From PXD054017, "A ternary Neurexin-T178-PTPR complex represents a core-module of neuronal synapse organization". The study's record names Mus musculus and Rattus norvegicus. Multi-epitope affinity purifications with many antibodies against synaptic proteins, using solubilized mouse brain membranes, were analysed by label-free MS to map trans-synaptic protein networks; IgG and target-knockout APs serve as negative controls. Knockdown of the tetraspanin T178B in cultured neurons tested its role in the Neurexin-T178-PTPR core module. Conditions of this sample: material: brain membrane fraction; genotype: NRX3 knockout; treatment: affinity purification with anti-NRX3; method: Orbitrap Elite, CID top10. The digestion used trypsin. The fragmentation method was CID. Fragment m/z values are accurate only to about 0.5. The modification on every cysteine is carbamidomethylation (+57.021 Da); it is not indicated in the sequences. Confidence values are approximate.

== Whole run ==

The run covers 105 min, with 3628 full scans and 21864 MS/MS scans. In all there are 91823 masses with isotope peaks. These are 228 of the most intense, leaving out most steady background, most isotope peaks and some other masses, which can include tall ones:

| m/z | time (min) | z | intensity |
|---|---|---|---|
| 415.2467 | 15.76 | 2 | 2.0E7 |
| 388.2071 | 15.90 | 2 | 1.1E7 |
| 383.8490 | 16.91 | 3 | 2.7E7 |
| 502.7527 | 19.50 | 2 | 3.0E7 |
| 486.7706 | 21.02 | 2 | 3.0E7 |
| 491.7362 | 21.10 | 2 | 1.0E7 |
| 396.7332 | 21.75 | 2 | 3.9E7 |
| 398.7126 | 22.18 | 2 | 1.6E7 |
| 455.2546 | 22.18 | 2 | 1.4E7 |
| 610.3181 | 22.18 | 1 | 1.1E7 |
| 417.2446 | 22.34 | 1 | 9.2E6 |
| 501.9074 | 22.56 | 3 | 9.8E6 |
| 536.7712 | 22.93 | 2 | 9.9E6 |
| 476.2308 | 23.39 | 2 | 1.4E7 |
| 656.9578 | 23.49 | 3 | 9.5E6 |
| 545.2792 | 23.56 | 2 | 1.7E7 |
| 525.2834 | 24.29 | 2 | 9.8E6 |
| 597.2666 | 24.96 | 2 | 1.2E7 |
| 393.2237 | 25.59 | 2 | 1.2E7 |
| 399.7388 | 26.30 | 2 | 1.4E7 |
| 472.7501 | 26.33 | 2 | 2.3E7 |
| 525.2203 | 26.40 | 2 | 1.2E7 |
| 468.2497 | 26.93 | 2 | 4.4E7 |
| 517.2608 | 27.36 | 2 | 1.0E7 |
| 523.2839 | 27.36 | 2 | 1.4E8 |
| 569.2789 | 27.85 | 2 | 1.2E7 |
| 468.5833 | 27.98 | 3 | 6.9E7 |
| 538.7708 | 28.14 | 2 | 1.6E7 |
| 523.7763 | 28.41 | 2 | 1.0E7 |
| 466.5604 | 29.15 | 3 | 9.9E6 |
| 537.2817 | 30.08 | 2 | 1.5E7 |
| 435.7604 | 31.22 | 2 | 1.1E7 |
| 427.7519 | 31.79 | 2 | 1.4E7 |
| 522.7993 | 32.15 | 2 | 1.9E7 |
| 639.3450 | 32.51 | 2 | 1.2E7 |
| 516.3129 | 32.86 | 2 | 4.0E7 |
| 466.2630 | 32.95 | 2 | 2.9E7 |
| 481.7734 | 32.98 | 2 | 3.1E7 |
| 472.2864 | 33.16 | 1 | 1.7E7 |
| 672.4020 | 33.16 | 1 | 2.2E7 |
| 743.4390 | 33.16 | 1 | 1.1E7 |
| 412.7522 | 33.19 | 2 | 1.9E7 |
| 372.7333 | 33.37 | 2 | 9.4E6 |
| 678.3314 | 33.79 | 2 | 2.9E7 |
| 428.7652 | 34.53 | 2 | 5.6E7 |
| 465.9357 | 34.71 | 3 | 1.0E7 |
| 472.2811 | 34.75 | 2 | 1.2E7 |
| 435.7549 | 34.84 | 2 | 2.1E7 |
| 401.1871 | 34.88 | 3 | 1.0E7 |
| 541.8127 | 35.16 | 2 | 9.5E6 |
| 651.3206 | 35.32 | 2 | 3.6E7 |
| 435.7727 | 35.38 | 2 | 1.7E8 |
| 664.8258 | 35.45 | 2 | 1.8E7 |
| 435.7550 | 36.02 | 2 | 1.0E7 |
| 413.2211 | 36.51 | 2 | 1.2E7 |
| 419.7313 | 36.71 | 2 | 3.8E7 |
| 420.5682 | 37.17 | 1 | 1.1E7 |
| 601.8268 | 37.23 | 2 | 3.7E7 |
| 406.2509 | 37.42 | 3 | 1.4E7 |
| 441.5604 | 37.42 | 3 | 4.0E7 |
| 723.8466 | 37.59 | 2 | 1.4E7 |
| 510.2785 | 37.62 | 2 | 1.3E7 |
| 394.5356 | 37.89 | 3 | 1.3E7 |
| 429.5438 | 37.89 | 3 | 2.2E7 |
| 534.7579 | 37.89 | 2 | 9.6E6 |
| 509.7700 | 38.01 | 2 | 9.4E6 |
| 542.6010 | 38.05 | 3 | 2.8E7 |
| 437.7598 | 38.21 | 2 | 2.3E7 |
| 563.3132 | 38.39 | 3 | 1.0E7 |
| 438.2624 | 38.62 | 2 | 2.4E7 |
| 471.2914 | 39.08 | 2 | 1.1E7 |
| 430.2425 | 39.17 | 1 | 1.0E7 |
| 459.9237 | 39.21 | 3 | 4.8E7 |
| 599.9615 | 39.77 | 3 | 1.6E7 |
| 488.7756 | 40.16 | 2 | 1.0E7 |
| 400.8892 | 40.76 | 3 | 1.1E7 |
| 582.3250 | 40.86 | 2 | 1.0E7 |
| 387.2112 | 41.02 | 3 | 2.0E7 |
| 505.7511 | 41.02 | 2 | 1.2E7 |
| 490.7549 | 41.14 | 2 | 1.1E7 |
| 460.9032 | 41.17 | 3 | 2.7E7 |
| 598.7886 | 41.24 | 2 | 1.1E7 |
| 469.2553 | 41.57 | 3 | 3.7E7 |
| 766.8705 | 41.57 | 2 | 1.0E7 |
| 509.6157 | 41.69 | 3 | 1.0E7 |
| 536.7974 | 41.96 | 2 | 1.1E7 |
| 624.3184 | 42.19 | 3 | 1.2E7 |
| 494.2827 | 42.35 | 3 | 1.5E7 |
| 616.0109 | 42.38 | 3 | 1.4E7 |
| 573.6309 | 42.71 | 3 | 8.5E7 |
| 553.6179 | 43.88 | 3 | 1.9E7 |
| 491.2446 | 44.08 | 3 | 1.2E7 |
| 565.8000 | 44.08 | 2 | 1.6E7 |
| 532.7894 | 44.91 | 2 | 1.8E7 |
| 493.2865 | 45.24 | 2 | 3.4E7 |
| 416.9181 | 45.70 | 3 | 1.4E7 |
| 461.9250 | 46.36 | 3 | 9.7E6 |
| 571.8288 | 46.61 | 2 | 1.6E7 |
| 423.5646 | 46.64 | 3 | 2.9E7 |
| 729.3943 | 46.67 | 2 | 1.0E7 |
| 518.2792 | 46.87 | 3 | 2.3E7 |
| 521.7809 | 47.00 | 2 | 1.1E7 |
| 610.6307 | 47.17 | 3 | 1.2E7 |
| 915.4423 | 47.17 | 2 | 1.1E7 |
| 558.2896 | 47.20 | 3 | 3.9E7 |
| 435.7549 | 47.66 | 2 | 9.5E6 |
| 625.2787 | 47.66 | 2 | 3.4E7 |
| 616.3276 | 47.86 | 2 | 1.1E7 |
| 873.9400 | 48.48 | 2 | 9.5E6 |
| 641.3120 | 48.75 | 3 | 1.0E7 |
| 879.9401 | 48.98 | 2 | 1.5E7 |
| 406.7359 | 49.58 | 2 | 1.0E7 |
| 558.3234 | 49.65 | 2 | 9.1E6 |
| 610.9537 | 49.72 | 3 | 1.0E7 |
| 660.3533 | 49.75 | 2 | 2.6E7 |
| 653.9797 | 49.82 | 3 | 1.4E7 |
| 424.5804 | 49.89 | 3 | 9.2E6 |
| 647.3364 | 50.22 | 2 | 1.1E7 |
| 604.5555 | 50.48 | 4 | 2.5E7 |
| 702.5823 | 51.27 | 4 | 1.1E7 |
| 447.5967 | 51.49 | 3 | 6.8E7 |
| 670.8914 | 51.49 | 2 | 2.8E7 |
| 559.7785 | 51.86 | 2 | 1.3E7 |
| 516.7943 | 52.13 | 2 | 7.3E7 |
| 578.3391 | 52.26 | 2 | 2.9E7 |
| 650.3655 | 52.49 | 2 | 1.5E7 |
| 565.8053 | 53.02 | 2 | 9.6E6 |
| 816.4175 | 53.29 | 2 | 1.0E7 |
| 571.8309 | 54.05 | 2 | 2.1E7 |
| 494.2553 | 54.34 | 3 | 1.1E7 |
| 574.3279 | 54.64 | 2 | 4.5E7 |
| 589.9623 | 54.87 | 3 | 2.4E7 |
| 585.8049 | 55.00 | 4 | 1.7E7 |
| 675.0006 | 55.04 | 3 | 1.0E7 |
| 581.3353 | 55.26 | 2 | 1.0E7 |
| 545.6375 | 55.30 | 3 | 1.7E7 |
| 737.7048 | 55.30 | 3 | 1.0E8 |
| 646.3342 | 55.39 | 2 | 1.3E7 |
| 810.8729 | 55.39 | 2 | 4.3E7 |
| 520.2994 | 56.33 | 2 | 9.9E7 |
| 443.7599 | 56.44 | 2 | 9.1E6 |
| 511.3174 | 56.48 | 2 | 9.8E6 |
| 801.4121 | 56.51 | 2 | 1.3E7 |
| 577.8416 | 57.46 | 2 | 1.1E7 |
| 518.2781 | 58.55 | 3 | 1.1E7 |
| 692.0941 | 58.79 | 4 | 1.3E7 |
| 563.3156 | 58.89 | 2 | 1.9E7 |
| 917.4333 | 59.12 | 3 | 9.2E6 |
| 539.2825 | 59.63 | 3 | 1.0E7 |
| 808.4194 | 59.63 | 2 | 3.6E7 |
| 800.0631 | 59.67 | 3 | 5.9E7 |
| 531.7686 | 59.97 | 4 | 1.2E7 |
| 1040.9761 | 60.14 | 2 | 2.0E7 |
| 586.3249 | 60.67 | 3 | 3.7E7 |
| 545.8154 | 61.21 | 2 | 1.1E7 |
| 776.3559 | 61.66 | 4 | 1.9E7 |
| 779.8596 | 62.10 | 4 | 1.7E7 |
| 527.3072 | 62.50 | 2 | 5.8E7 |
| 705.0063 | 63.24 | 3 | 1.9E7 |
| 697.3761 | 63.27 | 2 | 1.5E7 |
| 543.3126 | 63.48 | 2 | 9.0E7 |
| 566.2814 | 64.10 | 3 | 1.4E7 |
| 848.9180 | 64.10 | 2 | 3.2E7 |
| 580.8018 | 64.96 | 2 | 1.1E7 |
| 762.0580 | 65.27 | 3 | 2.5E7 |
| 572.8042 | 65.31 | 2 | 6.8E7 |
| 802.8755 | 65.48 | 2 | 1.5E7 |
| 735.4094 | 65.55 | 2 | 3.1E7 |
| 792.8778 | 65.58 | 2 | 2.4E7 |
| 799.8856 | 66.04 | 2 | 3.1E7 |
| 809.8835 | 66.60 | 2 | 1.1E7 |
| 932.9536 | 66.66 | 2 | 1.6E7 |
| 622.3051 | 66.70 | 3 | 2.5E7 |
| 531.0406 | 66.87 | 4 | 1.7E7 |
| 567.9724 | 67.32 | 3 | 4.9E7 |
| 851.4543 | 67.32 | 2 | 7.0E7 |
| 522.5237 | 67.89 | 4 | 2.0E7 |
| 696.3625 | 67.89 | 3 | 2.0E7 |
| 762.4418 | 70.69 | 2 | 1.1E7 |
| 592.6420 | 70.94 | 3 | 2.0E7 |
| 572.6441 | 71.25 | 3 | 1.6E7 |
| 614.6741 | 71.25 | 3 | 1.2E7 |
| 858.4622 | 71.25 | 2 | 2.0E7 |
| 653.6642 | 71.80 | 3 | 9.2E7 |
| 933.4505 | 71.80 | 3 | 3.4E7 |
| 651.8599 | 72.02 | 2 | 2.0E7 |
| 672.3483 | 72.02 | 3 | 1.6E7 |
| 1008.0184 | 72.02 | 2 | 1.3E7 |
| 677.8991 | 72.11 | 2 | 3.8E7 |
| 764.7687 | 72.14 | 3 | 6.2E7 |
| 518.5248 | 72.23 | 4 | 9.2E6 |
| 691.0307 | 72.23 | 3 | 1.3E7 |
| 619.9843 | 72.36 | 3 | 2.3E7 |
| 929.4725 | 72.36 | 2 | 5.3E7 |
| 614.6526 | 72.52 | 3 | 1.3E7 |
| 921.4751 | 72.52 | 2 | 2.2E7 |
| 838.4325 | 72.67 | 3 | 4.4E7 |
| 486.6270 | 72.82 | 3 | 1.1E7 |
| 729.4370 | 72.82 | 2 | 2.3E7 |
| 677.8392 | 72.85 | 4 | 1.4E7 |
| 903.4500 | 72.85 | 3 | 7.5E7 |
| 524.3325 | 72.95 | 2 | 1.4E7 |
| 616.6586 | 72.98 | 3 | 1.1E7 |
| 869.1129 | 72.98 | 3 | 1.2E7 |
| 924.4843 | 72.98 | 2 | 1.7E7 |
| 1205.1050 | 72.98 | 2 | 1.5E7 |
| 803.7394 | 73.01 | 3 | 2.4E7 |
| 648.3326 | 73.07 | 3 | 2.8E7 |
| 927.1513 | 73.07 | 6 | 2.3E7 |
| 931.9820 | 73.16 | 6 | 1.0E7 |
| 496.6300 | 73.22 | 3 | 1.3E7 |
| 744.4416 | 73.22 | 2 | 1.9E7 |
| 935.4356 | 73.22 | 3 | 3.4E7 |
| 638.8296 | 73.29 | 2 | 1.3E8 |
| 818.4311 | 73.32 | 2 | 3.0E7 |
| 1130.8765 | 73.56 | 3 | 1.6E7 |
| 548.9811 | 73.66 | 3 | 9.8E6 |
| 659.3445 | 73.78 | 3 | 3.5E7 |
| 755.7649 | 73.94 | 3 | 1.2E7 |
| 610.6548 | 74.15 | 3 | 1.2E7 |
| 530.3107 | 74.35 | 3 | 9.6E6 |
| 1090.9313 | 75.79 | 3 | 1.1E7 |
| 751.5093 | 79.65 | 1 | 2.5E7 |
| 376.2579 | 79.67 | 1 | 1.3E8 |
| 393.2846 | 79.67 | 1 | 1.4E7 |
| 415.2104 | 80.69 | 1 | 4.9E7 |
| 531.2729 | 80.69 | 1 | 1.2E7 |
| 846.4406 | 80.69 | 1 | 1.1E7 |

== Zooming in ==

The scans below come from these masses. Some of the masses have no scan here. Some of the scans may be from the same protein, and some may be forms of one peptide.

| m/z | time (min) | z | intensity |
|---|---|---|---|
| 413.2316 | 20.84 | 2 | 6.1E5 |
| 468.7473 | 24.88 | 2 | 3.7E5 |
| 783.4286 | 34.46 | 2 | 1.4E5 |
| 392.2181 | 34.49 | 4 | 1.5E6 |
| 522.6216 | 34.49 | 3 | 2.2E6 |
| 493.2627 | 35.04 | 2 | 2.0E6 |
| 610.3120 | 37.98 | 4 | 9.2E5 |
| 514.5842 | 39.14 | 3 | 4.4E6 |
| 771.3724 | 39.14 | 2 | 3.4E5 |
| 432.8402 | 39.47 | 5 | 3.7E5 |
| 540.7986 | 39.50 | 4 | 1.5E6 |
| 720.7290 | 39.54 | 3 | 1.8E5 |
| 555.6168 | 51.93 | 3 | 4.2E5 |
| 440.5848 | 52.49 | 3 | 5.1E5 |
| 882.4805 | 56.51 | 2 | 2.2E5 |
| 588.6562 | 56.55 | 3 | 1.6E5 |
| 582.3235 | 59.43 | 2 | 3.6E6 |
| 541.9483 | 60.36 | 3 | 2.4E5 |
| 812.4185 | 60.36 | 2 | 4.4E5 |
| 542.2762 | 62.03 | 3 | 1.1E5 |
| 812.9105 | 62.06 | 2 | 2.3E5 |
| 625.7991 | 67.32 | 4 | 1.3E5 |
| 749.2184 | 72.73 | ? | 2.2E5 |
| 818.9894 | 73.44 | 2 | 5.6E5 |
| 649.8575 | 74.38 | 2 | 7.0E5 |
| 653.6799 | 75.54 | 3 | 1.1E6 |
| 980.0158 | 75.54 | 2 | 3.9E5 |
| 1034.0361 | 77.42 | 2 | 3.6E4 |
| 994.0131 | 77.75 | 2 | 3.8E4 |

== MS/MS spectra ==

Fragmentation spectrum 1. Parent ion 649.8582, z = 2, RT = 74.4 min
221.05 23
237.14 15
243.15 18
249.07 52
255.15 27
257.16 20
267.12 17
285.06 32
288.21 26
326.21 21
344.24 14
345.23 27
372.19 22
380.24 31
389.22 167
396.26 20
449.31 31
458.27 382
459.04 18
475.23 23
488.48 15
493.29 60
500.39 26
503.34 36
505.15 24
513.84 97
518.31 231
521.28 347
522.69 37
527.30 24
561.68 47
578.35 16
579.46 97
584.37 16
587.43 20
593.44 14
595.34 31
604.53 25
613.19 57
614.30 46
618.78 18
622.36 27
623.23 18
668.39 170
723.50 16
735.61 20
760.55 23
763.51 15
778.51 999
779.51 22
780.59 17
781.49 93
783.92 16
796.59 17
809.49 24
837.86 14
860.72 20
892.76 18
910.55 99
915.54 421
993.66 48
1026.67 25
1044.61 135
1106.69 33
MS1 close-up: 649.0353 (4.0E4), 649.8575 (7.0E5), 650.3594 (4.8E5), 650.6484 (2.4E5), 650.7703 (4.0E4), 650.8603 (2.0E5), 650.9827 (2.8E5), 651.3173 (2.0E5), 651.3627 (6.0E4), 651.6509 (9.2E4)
Shortlist: {"(fo)-ILEHFLETIR": "90%"}
Ions assigned:
288.21: y2
389.22: y3
518.31: y4
778.51: y6
915.54: y7
458.27: y7++
1044.61: y8
579.46: y9++
255.15: b2
521.28: b4
668.39: b5
781.49: b6
910.55: b7
372.19: y3-NH3
500.39: y4-H2O
760.55: y6-H2O
1026.67: y8-H2O
513.84: y8-H2O++
503.34: b4-H2O
763.51: b6-H2O
993.66: b8-H2O
1106.69: b9-H2O
493.29: a4
779.51: y6 isotope

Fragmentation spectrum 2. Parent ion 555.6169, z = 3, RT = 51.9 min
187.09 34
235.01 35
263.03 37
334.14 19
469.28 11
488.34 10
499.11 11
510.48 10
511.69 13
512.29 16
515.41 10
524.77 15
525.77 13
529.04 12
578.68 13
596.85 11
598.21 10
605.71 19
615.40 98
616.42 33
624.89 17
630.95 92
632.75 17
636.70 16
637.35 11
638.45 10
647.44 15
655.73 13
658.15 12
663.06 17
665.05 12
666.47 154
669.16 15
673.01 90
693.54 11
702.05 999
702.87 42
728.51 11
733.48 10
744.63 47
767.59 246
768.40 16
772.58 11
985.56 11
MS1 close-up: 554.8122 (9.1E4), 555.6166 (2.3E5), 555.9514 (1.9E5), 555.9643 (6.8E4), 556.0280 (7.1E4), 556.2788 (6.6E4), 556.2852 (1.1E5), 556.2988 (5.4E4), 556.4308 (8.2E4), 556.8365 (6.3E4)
Shortlist: {"MMAAFKEQLPELEK": "99%"}
Ions assigned:
615.40: y5
630.95: y10++
666.47: y11++
702.05: y12++
767.59: y13++
263.03: b2
235.01: a2
616.42: y5 isotope

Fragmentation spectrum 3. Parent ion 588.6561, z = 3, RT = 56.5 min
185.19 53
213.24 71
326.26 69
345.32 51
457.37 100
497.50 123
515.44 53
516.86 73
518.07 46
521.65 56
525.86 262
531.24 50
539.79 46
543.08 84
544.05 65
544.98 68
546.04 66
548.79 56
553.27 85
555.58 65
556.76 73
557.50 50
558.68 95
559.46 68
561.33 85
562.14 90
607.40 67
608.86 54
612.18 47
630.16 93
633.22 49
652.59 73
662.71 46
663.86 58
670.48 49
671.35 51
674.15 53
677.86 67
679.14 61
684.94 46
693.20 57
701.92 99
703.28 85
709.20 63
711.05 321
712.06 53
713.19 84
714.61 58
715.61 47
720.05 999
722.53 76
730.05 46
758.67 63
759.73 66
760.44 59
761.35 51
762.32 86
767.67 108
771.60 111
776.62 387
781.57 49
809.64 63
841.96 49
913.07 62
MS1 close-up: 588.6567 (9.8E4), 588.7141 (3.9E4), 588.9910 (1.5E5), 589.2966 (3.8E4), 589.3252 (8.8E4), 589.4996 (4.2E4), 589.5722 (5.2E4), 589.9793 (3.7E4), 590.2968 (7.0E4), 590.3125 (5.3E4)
Shortlist: {"VLIPYQGPSSDYVVVK": "99%"}
Ions assigned:
345.32: y3
607.40: y5
722.53: y6
497.50: y9++
525.86: y10++
720.05: y13++
776.62: y14++
213.24: b2
326.26: b3
714.61: b6
771.60: b7
767.67: y14-H2O++

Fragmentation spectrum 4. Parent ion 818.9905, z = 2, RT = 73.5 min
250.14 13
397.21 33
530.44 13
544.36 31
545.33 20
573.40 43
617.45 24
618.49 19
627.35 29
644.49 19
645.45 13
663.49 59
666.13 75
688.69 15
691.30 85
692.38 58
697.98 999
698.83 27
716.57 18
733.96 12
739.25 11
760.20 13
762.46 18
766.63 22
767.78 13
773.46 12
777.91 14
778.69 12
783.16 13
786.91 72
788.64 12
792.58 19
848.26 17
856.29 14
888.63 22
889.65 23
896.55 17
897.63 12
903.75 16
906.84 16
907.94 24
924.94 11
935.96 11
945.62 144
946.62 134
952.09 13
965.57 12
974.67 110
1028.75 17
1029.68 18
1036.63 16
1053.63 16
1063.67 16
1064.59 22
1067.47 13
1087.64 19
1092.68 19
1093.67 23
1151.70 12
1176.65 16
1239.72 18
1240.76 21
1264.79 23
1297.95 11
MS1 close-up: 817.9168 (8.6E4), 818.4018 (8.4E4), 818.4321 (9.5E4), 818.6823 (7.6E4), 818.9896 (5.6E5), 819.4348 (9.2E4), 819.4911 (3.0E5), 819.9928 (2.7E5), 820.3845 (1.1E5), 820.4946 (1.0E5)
Shortlist: {"LEPPLIPFM(ox)PLLIK": "99%"}
Ions assigned:
974.67: y8
544.36: y9++
697.98: y12++
663.49: b6
1264.79: b11
889.65: b8-H2O

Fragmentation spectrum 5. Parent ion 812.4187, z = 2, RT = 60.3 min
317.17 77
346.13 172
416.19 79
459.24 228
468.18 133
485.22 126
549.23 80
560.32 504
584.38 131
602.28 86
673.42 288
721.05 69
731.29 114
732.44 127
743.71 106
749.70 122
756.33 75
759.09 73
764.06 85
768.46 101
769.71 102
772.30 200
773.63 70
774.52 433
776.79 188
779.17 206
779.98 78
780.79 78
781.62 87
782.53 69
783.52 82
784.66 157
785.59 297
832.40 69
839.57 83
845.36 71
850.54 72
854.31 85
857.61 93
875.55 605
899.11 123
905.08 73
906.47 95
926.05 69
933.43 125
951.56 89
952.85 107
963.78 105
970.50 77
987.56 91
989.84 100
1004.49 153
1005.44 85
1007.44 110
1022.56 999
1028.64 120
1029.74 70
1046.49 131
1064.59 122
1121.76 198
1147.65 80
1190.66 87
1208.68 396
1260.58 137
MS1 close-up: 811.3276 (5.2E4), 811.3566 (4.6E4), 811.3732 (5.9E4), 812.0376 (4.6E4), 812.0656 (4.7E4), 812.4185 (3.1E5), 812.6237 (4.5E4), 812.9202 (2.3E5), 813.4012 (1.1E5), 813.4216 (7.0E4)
Shortlist: {"SNDVSVFTTLTINGR": "99%"}
Ions assigned:
346.13: y3
459.24: y4
560.32: y5
673.42: y6
774.52: y7
875.55: y8
1022.56: y9
1121.76: y10
1208.68: y11
317.17: b3
416.19: b4
602.28: b6
850.54: b8
951.56: b9
1064.59: b10
756.33: y7-H2O
1190.66: y11-H2O
485.22: b5-H2O
584.38: b6-H2O
731.29: b7-H2O
832.40: b8-H2O
933.43: b9-H2O
1046.49: b10-H2O
1147.65: b11-H2O
1260.58: b12-H2O

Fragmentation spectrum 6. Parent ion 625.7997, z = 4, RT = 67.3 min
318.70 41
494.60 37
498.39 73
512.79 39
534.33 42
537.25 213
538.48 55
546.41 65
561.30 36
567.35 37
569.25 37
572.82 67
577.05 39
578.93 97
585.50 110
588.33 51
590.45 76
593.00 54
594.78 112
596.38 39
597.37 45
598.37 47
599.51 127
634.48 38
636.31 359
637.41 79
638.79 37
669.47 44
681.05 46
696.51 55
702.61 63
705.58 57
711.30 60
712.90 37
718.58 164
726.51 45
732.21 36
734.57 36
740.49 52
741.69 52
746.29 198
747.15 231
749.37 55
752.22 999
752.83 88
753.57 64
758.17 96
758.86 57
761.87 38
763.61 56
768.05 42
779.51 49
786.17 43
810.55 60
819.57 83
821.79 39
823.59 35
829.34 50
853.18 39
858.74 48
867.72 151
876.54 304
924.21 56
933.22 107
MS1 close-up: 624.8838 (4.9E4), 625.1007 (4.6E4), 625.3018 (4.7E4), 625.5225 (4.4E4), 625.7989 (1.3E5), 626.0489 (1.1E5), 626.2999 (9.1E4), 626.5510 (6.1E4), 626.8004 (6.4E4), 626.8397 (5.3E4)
Shortlist: {"DMTFTHEGNKTFIDNLVNFEK": "99%"}
Ions assigned:
537.25: y4
636.31: y5
749.37: y6
718.58: y18+++
752.22: y19+++
596.38: b5
819.57: b14++
876.54: b15++
933.22: b16++
752.83: b13-H2O++
637.41: y5 isotope

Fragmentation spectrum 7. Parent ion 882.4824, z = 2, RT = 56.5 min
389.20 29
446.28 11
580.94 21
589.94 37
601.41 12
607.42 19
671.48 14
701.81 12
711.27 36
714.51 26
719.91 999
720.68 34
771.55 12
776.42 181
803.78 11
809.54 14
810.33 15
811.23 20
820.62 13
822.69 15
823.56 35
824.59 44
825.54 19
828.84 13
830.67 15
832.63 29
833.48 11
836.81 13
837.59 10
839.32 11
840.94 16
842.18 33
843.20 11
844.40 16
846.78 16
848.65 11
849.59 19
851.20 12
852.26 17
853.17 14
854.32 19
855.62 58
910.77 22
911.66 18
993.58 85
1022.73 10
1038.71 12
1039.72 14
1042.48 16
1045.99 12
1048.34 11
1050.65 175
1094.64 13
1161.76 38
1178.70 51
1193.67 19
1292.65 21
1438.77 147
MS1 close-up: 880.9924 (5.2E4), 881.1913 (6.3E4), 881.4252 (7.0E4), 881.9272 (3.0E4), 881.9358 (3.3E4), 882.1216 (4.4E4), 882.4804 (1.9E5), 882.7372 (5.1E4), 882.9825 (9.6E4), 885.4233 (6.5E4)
Same neutral mass as scan 3, in a different charge state and at about the same time. The peaks in common include that scan's b6, y13++ and y14++.
Shortlist: {"VLIPYQGPSSDYVVVK": "99%"}
Ions assigned:
993.58: y9
1050.65: y10
1178.70: y11
589.94: y11++
1438.77: y13
719.91: y13++
776.42: y14++
714.51: b6
1161.76: y11-NH3
580.94: y11-H2O++
1292.65: a12

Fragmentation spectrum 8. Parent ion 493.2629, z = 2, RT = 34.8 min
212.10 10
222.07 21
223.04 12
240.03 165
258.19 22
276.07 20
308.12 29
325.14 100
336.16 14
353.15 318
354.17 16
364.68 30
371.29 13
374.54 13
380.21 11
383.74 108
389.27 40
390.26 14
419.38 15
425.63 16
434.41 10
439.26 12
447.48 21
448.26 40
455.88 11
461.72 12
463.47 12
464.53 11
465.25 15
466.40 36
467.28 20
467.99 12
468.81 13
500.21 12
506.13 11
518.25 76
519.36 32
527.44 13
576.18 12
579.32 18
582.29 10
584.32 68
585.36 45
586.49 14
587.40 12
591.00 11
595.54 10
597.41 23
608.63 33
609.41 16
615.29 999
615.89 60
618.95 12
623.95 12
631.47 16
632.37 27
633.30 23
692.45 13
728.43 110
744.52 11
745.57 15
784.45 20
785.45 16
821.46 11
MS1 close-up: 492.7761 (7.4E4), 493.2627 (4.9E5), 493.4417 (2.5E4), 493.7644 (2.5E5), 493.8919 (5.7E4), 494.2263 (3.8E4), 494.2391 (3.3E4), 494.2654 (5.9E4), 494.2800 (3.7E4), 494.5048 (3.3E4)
Shortlist: {"EQLPELEK": "99%"}
Ions assigned:
276.07: y2
389.27: y3
518.25: y4
615.29: y5
728.43: y6
364.68: y6++
240.03: b2-H2O
353.15: b3-H2O
390.26: y3 isotope
519.36: y4 isotope

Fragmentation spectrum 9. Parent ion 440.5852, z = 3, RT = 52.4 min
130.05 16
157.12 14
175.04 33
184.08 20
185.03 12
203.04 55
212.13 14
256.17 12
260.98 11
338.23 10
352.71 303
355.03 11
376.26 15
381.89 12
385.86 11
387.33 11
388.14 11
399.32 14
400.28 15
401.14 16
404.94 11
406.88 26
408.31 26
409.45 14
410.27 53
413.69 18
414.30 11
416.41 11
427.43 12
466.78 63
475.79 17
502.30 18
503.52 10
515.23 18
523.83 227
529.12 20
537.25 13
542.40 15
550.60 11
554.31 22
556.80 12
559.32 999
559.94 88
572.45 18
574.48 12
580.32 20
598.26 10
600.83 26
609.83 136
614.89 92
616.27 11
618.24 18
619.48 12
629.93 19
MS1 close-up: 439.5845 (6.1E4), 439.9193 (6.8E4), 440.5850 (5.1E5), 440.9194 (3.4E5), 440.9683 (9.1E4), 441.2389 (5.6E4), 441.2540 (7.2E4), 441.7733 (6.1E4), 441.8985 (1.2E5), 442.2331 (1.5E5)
Shortlist: {"TTANLDLFLRR": "99%"}
Ions assigned:
352.71: y5++
410.27: y6++
466.78: y7++
523.83: y8++
559.32: y9++
609.83: y10++
203.04: b2
600.83: y10-H2O++

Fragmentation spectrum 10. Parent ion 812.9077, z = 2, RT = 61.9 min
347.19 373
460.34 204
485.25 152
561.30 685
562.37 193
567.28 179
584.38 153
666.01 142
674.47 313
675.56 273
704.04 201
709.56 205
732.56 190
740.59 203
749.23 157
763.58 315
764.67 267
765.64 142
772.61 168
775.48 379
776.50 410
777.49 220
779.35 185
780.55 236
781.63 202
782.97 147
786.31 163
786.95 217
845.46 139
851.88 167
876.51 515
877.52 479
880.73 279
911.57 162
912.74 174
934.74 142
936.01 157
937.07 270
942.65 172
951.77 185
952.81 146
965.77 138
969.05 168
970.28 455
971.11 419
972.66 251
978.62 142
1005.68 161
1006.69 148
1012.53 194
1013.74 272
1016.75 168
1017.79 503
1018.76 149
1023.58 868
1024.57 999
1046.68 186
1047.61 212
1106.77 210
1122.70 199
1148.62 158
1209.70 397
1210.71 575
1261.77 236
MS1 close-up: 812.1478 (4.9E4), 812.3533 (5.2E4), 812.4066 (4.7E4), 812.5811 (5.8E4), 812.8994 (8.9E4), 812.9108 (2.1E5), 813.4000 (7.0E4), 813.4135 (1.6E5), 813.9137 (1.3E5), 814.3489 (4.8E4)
Shortlist: {"SNDVSVFTTLTIN(deam)GR": "95%"}
Ions assigned:
347.19: y3
460.34: y4
561.30: y5
674.47: y6
775.48: y7
876.51: y8
1023.58: y9
1122.70: y10
1209.70: y11
749.23: b7
485.25: b5-H2O
584.38: b6-H2O
1047.61: b10-NH3
1148.62: b11-NH3
562.37: y5 isotope

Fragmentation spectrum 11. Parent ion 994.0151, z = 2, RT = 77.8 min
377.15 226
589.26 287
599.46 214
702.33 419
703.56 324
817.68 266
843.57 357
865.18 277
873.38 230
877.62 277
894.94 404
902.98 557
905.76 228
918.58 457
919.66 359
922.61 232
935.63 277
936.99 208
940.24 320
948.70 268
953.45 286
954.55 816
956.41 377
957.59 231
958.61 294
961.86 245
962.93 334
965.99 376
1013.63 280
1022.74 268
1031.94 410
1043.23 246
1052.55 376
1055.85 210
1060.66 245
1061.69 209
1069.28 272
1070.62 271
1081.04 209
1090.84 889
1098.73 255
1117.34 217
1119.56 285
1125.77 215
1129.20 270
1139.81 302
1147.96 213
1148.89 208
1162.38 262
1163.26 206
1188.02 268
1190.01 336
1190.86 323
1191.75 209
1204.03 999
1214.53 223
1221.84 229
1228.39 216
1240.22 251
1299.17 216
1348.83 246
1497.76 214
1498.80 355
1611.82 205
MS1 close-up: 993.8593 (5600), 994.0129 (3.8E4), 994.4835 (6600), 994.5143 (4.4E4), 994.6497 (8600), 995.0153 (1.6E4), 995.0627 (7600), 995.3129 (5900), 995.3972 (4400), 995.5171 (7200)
Shortlist: {"(fo)-SLEQLDELITDLVIDSR": "70%", "S(fo)LEQLDELITDLVIDSR": "15%"}
These differ only in where the modification sits.
Ions assigned (best match):
377.15: y3
589.26: y5
702.33: y6
817.68: y7
918.58: y8
599.46: b5
843.57: b7
956.41: b8
1497.76: b13
1013.63: y9-H2O
1611.82: y14-H2O
1052.55: b9-NH3
957.59: b8 isotope

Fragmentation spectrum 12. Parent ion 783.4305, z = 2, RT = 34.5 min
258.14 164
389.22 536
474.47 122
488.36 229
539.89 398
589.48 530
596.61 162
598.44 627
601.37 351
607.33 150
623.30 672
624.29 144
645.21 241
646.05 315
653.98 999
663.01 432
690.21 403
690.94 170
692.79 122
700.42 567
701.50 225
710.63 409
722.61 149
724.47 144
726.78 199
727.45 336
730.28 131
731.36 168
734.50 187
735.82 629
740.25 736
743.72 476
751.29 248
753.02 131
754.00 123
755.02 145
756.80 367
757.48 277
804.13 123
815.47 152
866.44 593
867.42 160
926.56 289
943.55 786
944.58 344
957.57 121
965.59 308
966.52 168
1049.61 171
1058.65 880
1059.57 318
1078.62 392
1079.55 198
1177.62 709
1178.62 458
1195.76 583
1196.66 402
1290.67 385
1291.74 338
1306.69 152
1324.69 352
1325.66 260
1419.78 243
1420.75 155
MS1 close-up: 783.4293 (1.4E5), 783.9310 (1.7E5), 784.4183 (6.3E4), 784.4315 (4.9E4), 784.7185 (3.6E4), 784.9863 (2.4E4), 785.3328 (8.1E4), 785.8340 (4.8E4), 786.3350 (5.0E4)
Shortlist: {"LKEHDQDVLVLEK": "99%"}
Ions assigned:
389.22: y3
488.36: y4
601.37: y5
700.42: y6
815.47: y7
943.55: y8
1058.65: y9
1195.76: y10
598.44: y10++
1324.69: y11
663.01: y11++
623.30: b5
751.29: b6
866.44: b7
965.59: b8
1078.62: b9
539.89: b9++
1177.62: b10
1290.67: b11
646.05: b11++
1419.78: b12
258.14: y2-H2O
926.56: y8-NH3
1306.69: y11-H2O
589.48: b10++ or y10-H2O++
624.29: b5 isotope
701.50: y6 isotope
867.42: b7 isotope
944.58: y8 isotope
966.52: b8 isotope
1059.57: y9 isotope
1079.55: b9 isotope
1178.62: b10 isotope
1196.66: y10 isotope
1291.74: b11 isotope
1325.66: y11 isotope
1420.75: b12 isotope

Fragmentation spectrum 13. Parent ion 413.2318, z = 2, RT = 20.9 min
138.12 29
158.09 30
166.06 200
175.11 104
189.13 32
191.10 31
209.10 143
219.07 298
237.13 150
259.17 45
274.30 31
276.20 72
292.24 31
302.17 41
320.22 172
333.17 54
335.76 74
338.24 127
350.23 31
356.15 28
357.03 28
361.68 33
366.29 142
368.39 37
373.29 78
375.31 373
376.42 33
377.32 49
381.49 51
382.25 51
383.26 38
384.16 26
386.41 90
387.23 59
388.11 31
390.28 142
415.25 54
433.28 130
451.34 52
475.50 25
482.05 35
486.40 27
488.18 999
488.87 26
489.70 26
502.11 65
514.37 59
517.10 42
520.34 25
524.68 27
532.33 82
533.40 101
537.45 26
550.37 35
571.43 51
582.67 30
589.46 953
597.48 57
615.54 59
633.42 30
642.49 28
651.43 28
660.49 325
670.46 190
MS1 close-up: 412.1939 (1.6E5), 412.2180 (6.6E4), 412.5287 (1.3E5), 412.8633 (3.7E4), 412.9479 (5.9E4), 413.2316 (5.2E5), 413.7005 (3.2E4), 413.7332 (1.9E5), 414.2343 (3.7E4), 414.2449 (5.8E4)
Shortlist: {"(fo)-HATIVTR": "90%"}
Ions assigned:
175.11: y1
276.20: y2
375.31: y3
488.18: y4
589.46: y5
660.49: y6
166.06: b1
237.13: b2
338.24: b3
451.34: b4
550.37: b5
651.43: b6
158.09: y1-NH3
259.17: y2-NH3
571.43: y5-H2O
642.49: y6-H2O
219.07: b2-H2O
320.22: b3-H2O
433.28: b4-H2O
532.33: b5-H2O
633.42: b6-H2O
138.12: a1
209.10: a2
376.42: y3 isotope

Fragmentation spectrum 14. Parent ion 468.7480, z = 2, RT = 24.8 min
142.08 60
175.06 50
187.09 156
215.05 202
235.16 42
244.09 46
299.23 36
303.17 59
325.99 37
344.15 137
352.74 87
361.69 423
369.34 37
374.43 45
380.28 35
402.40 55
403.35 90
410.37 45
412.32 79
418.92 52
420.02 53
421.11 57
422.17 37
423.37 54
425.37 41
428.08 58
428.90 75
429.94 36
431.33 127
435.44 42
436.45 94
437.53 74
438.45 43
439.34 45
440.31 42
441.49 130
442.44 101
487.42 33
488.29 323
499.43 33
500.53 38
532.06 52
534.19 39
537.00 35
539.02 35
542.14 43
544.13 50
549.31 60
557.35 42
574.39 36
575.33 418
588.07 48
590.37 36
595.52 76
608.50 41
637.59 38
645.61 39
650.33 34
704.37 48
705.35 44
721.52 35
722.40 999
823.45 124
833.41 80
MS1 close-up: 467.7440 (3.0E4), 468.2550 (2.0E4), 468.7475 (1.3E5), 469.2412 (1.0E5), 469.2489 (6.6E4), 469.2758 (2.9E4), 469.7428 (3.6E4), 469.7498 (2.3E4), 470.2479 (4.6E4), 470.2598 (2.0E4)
Shortlist: {"ITFSGQQR": "98%"}
Ions assigned:
175.06: y1
303.17: y2
431.33: y3
488.29: y4
575.33: y5
722.40: y6
361.69: y6++
823.45: y7
215.05: b2
557.35: y5-H2O
704.37: y6-H2O
352.74: y6-H2O++
403.35: y7-H2O++
344.15: b3-H2O
187.09: a2

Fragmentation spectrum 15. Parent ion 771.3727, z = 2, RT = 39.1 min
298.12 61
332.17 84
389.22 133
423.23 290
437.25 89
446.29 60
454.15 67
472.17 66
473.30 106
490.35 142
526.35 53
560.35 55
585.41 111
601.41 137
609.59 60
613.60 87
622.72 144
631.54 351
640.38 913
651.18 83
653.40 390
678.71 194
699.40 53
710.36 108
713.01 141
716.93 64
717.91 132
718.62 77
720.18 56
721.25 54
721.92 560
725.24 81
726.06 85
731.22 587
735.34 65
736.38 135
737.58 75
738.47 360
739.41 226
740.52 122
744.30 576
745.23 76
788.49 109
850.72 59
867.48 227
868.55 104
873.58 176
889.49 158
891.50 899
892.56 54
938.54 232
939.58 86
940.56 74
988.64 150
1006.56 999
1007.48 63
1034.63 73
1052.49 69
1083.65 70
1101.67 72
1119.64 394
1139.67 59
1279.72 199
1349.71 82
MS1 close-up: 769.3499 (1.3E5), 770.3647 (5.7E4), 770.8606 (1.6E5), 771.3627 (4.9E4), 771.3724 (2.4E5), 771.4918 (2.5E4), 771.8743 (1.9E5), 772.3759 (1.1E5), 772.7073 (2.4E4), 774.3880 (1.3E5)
Shortlist: {"VYCIDHTYTTIR": "99%"}
Ions assigned:
389.22: y3
490.35: y4
653.40: y5
891.50: y7
446.29: y7++
1006.56: y8
1119.64: y9
560.35: y9++
1279.72: y10
640.38: y10++
721.92: y11++
423.23: b3
788.49: b6
889.49: b7
1052.49: b8
473.30: y4-NH3
736.38: y6-H2O
873.58: y7-H2O
437.25: y7-H2O++
1101.67: y9-H2O
631.54: y10-H2O++
713.01: y11-H2O++
1034.63: b8-H2O
1349.71: b11-H2O
737.58: y6-H2O isotope
892.56: y7 isotope
1007.48: y8 isotope

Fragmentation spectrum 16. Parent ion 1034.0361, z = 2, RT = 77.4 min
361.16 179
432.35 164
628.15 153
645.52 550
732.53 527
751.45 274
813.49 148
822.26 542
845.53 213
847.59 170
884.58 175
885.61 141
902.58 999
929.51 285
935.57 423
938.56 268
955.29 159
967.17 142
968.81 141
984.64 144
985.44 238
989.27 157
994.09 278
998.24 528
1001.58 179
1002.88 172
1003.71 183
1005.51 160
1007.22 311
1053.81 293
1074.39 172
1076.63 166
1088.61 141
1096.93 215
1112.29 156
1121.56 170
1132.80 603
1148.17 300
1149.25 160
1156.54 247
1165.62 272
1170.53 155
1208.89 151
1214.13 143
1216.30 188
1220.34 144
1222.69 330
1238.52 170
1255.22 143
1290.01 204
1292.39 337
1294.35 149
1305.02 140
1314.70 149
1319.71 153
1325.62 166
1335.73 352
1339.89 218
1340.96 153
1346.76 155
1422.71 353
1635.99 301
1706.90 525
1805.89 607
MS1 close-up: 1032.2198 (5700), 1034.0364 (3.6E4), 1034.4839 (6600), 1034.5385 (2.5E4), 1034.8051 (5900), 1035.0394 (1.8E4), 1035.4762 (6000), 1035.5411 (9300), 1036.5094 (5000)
Shortlist: {"(fo)-NLNSFFAIVMGLSNVAVSR": "85%"}
Ions assigned:
361.16: y3
432.35: y4
645.52: y6
732.53: y7
845.53: y8
902.58: y9
1132.80: y11
751.45: b6
935.57: b8
1165.62: b10
1222.69: b11
1335.73: b12
1422.71: b13
1635.99: b15
1706.90: b16
1805.89: b17
884.58: y9-H2O

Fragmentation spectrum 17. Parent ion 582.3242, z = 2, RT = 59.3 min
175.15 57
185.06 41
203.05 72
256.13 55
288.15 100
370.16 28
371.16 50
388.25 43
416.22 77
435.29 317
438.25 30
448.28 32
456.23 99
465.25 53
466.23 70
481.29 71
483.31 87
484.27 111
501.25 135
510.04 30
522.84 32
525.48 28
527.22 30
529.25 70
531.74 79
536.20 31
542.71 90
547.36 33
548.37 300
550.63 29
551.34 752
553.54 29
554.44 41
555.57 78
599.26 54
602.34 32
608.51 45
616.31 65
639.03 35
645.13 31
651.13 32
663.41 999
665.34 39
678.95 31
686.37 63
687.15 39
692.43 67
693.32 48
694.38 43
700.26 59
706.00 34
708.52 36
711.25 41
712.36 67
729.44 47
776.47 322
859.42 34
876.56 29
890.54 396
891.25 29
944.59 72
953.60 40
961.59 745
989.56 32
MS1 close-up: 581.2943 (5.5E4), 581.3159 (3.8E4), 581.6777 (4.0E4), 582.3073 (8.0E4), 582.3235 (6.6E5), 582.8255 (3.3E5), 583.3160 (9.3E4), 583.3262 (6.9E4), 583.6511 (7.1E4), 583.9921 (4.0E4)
Shortlist: {"TTANLDLFLR": "99%"}
Ions assigned:
288.15: y2
435.29: y3
548.37: y4
663.41: y5
776.47: y6
890.54: y7
961.59: y8
481.29: y8++
203.05: b2
388.25: b4
501.25: b5
616.31: b6
729.44: b7
876.56: b8
989.56: b9
944.59: y8-NH3
185.06: b2-H2O
256.13: b3-H2O
370.16: b4-H2O
371.16: b4-NH3
483.31: b5-H2O
484.27: b5-NH3
599.26: b6-NH3
712.36: b7-NH3
859.42: b8-NH3

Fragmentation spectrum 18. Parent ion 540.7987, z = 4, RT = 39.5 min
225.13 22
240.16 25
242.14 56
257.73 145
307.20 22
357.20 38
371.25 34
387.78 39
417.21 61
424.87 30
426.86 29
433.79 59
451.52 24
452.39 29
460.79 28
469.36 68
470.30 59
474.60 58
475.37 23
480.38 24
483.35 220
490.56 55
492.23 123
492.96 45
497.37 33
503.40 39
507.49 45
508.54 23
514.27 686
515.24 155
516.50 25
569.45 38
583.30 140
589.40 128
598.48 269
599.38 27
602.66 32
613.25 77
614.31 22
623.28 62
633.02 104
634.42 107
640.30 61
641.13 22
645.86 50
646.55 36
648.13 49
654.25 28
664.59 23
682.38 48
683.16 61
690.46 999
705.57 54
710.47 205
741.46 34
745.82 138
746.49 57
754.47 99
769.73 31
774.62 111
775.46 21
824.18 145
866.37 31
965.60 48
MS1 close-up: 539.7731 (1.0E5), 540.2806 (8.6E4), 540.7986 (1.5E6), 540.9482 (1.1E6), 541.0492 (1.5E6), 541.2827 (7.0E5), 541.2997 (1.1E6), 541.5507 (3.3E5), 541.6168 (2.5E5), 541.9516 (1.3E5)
Against scan 12, this peptide measures about 594.32 Da heavier. Shared peaks include scan 12's b5, b7 and b11++.
Shortlist: {"LKEHDQDVLVLEKVPAGNR": "99%"}
Ions assigned:
417.21: y4
514.27: y5
257.73: y5++
613.25: y6
741.46: y7
492.23: y9++
598.48: y11++
705.57: y13++
242.14: b2
623.28: b5
866.37: b7
645.86: b11++
710.47: b12++
774.62: b13++
824.18: b14++
483.35: b8++ or y9-H2O++
589.40: b10++ or y11-H2O++
515.24: y5 isotope
614.31: y6 isotope

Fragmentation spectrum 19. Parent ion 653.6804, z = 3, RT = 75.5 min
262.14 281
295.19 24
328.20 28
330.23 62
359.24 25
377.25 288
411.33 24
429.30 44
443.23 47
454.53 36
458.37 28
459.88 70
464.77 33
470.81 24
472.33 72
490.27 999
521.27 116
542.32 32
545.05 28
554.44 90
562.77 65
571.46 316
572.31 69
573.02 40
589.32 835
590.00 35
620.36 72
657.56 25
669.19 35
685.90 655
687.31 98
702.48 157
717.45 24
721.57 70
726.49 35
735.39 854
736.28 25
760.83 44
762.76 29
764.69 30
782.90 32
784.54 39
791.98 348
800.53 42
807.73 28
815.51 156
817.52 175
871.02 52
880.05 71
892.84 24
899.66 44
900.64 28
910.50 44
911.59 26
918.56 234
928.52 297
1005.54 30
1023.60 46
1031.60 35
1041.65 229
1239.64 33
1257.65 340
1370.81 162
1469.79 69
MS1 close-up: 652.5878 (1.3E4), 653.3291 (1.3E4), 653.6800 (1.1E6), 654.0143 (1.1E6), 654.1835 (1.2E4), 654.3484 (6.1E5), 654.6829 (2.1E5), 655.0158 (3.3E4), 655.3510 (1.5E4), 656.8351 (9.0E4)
Shortlist: {"SLEQLDELITDLVIDSR": "99%"}
Ions assigned:
262.14: y2
377.25: y3
490.27: y4
589.32: y5
295.19: y5++
702.48: y6
817.52: y7
918.56: y8
459.88: y8++
1031.60: y9
573.02: y10++
880.05: y15++
330.23: b3
458.37: b4
571.46: b5
928.52: b8
464.77: b8++
1041.65: b9
521.27: b9++
1257.65: b11
1370.81: b12
685.90: b12++
1469.79: b13
735.39: b13++
791.98: b14++
359.24: y3-H2O
472.33: y4-H2O
800.53: y7-NH3
871.02: y15-H2O++
554.44: b5-NH3
910.50: b8-H2O
1023.60: b9-H2O
1239.64: b11-H2O
620.36: b11-H2O++
726.49: b13-H2O++
815.51: b7 or y14++
572.31: b5 isotope
911.59: b8-H2O isotope

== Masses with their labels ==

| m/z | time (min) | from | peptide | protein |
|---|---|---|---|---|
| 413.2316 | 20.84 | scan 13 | (fo)-HATIVTR | Rapgef4 |
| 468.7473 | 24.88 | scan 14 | ITFSGQQR | Sorl1 |
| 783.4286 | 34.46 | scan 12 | LKEHDQDVLVLEK | Rapgef4 |
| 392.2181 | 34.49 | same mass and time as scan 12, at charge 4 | LKEHDQDVLVLEK | Rapgef4 |
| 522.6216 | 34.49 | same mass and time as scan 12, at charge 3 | LKEHDQDVLVLEK | Rapgef4 |
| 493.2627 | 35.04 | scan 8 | EQLPELEK | Rapgef4 |
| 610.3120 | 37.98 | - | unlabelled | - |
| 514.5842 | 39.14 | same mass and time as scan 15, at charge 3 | VYCIDHTYTTIR | Rapgef4 |
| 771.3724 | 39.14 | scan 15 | VYCIDHTYTTIR | Rapgef4 |
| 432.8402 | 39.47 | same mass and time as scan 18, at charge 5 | LKEHDQDVLVLEKVPAGNR | Rapgef4 |
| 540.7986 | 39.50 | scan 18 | LKEHDQDVLVLEKVPAGNR | Rapgef4 |
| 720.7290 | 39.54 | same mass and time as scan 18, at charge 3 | LKEHDQDVLVLEKVPAGNR | Rapgef4 |
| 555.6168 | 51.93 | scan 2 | MMAAFKEQLPELEK | Rapgef4 |
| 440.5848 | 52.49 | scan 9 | TTANLDLFLRR | Rapgef4 |
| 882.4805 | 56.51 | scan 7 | VLIPYQGPSSDYVVVK | Sorl1 |
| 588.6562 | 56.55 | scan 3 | VLIPYQGPSSDYVVVK | Sorl1 |
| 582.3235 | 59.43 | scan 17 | TTANLDLFLR | Rapgef4 |
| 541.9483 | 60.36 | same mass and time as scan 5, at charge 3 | SNDVSVFTTLTINGR | Rapgef4 |
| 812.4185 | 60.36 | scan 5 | SNDVSVFTTLTINGR | Rapgef4 |
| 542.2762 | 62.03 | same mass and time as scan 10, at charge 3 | SNDVSVFTTLTIN(deam)GR | Rapgef4 |
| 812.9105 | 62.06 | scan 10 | SNDVSVFTTLTIN(deam)GR | Rapgef4 |
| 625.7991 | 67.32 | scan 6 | DMTFTHEGNKTFIDNLVNFEK | Rapgef4 |
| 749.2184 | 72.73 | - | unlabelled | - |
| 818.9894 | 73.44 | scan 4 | LEPPLIPFM(ox)PLLIK | Rapgef4 |
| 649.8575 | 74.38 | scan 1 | (fo)-ILEHFLETIR | Rapgef4 |
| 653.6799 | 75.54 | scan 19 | SLEQLDELITDLVIDSR | Ajm1 |
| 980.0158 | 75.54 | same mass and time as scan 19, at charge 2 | SLEQLDELITDLVIDSR | Ajm1 |
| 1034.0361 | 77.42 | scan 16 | (fo)-NLNSFFAIVMGLSNVAVSR | Rapgef4 |
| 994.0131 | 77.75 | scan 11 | (fo)-SLEQLDELITDLVIDSR (site uncertain) | Ajm1 |

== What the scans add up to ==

- Scans 1, 2, 4, 5, 6, 8, 9, 10, 12, 13, 15, 16, 17 and 18: 13 peptides of Rap guanine nucleotide exchange factor 4 (Rapgef4, Q9EQZ6, Mus musculus). These scans cover residues 124-130, 467-485, 508-517, 615-628, 674-685, 725-739, 809-819, 859-877 and 916-950 of its 1011 residues.
- Scans 3, 7 and 14: 2 peptides of Sortilin-related receptor (Sorl1, O88307, Mus musculus). These scans cover residues 946-953 and 1912-1927 of its 2215 residues.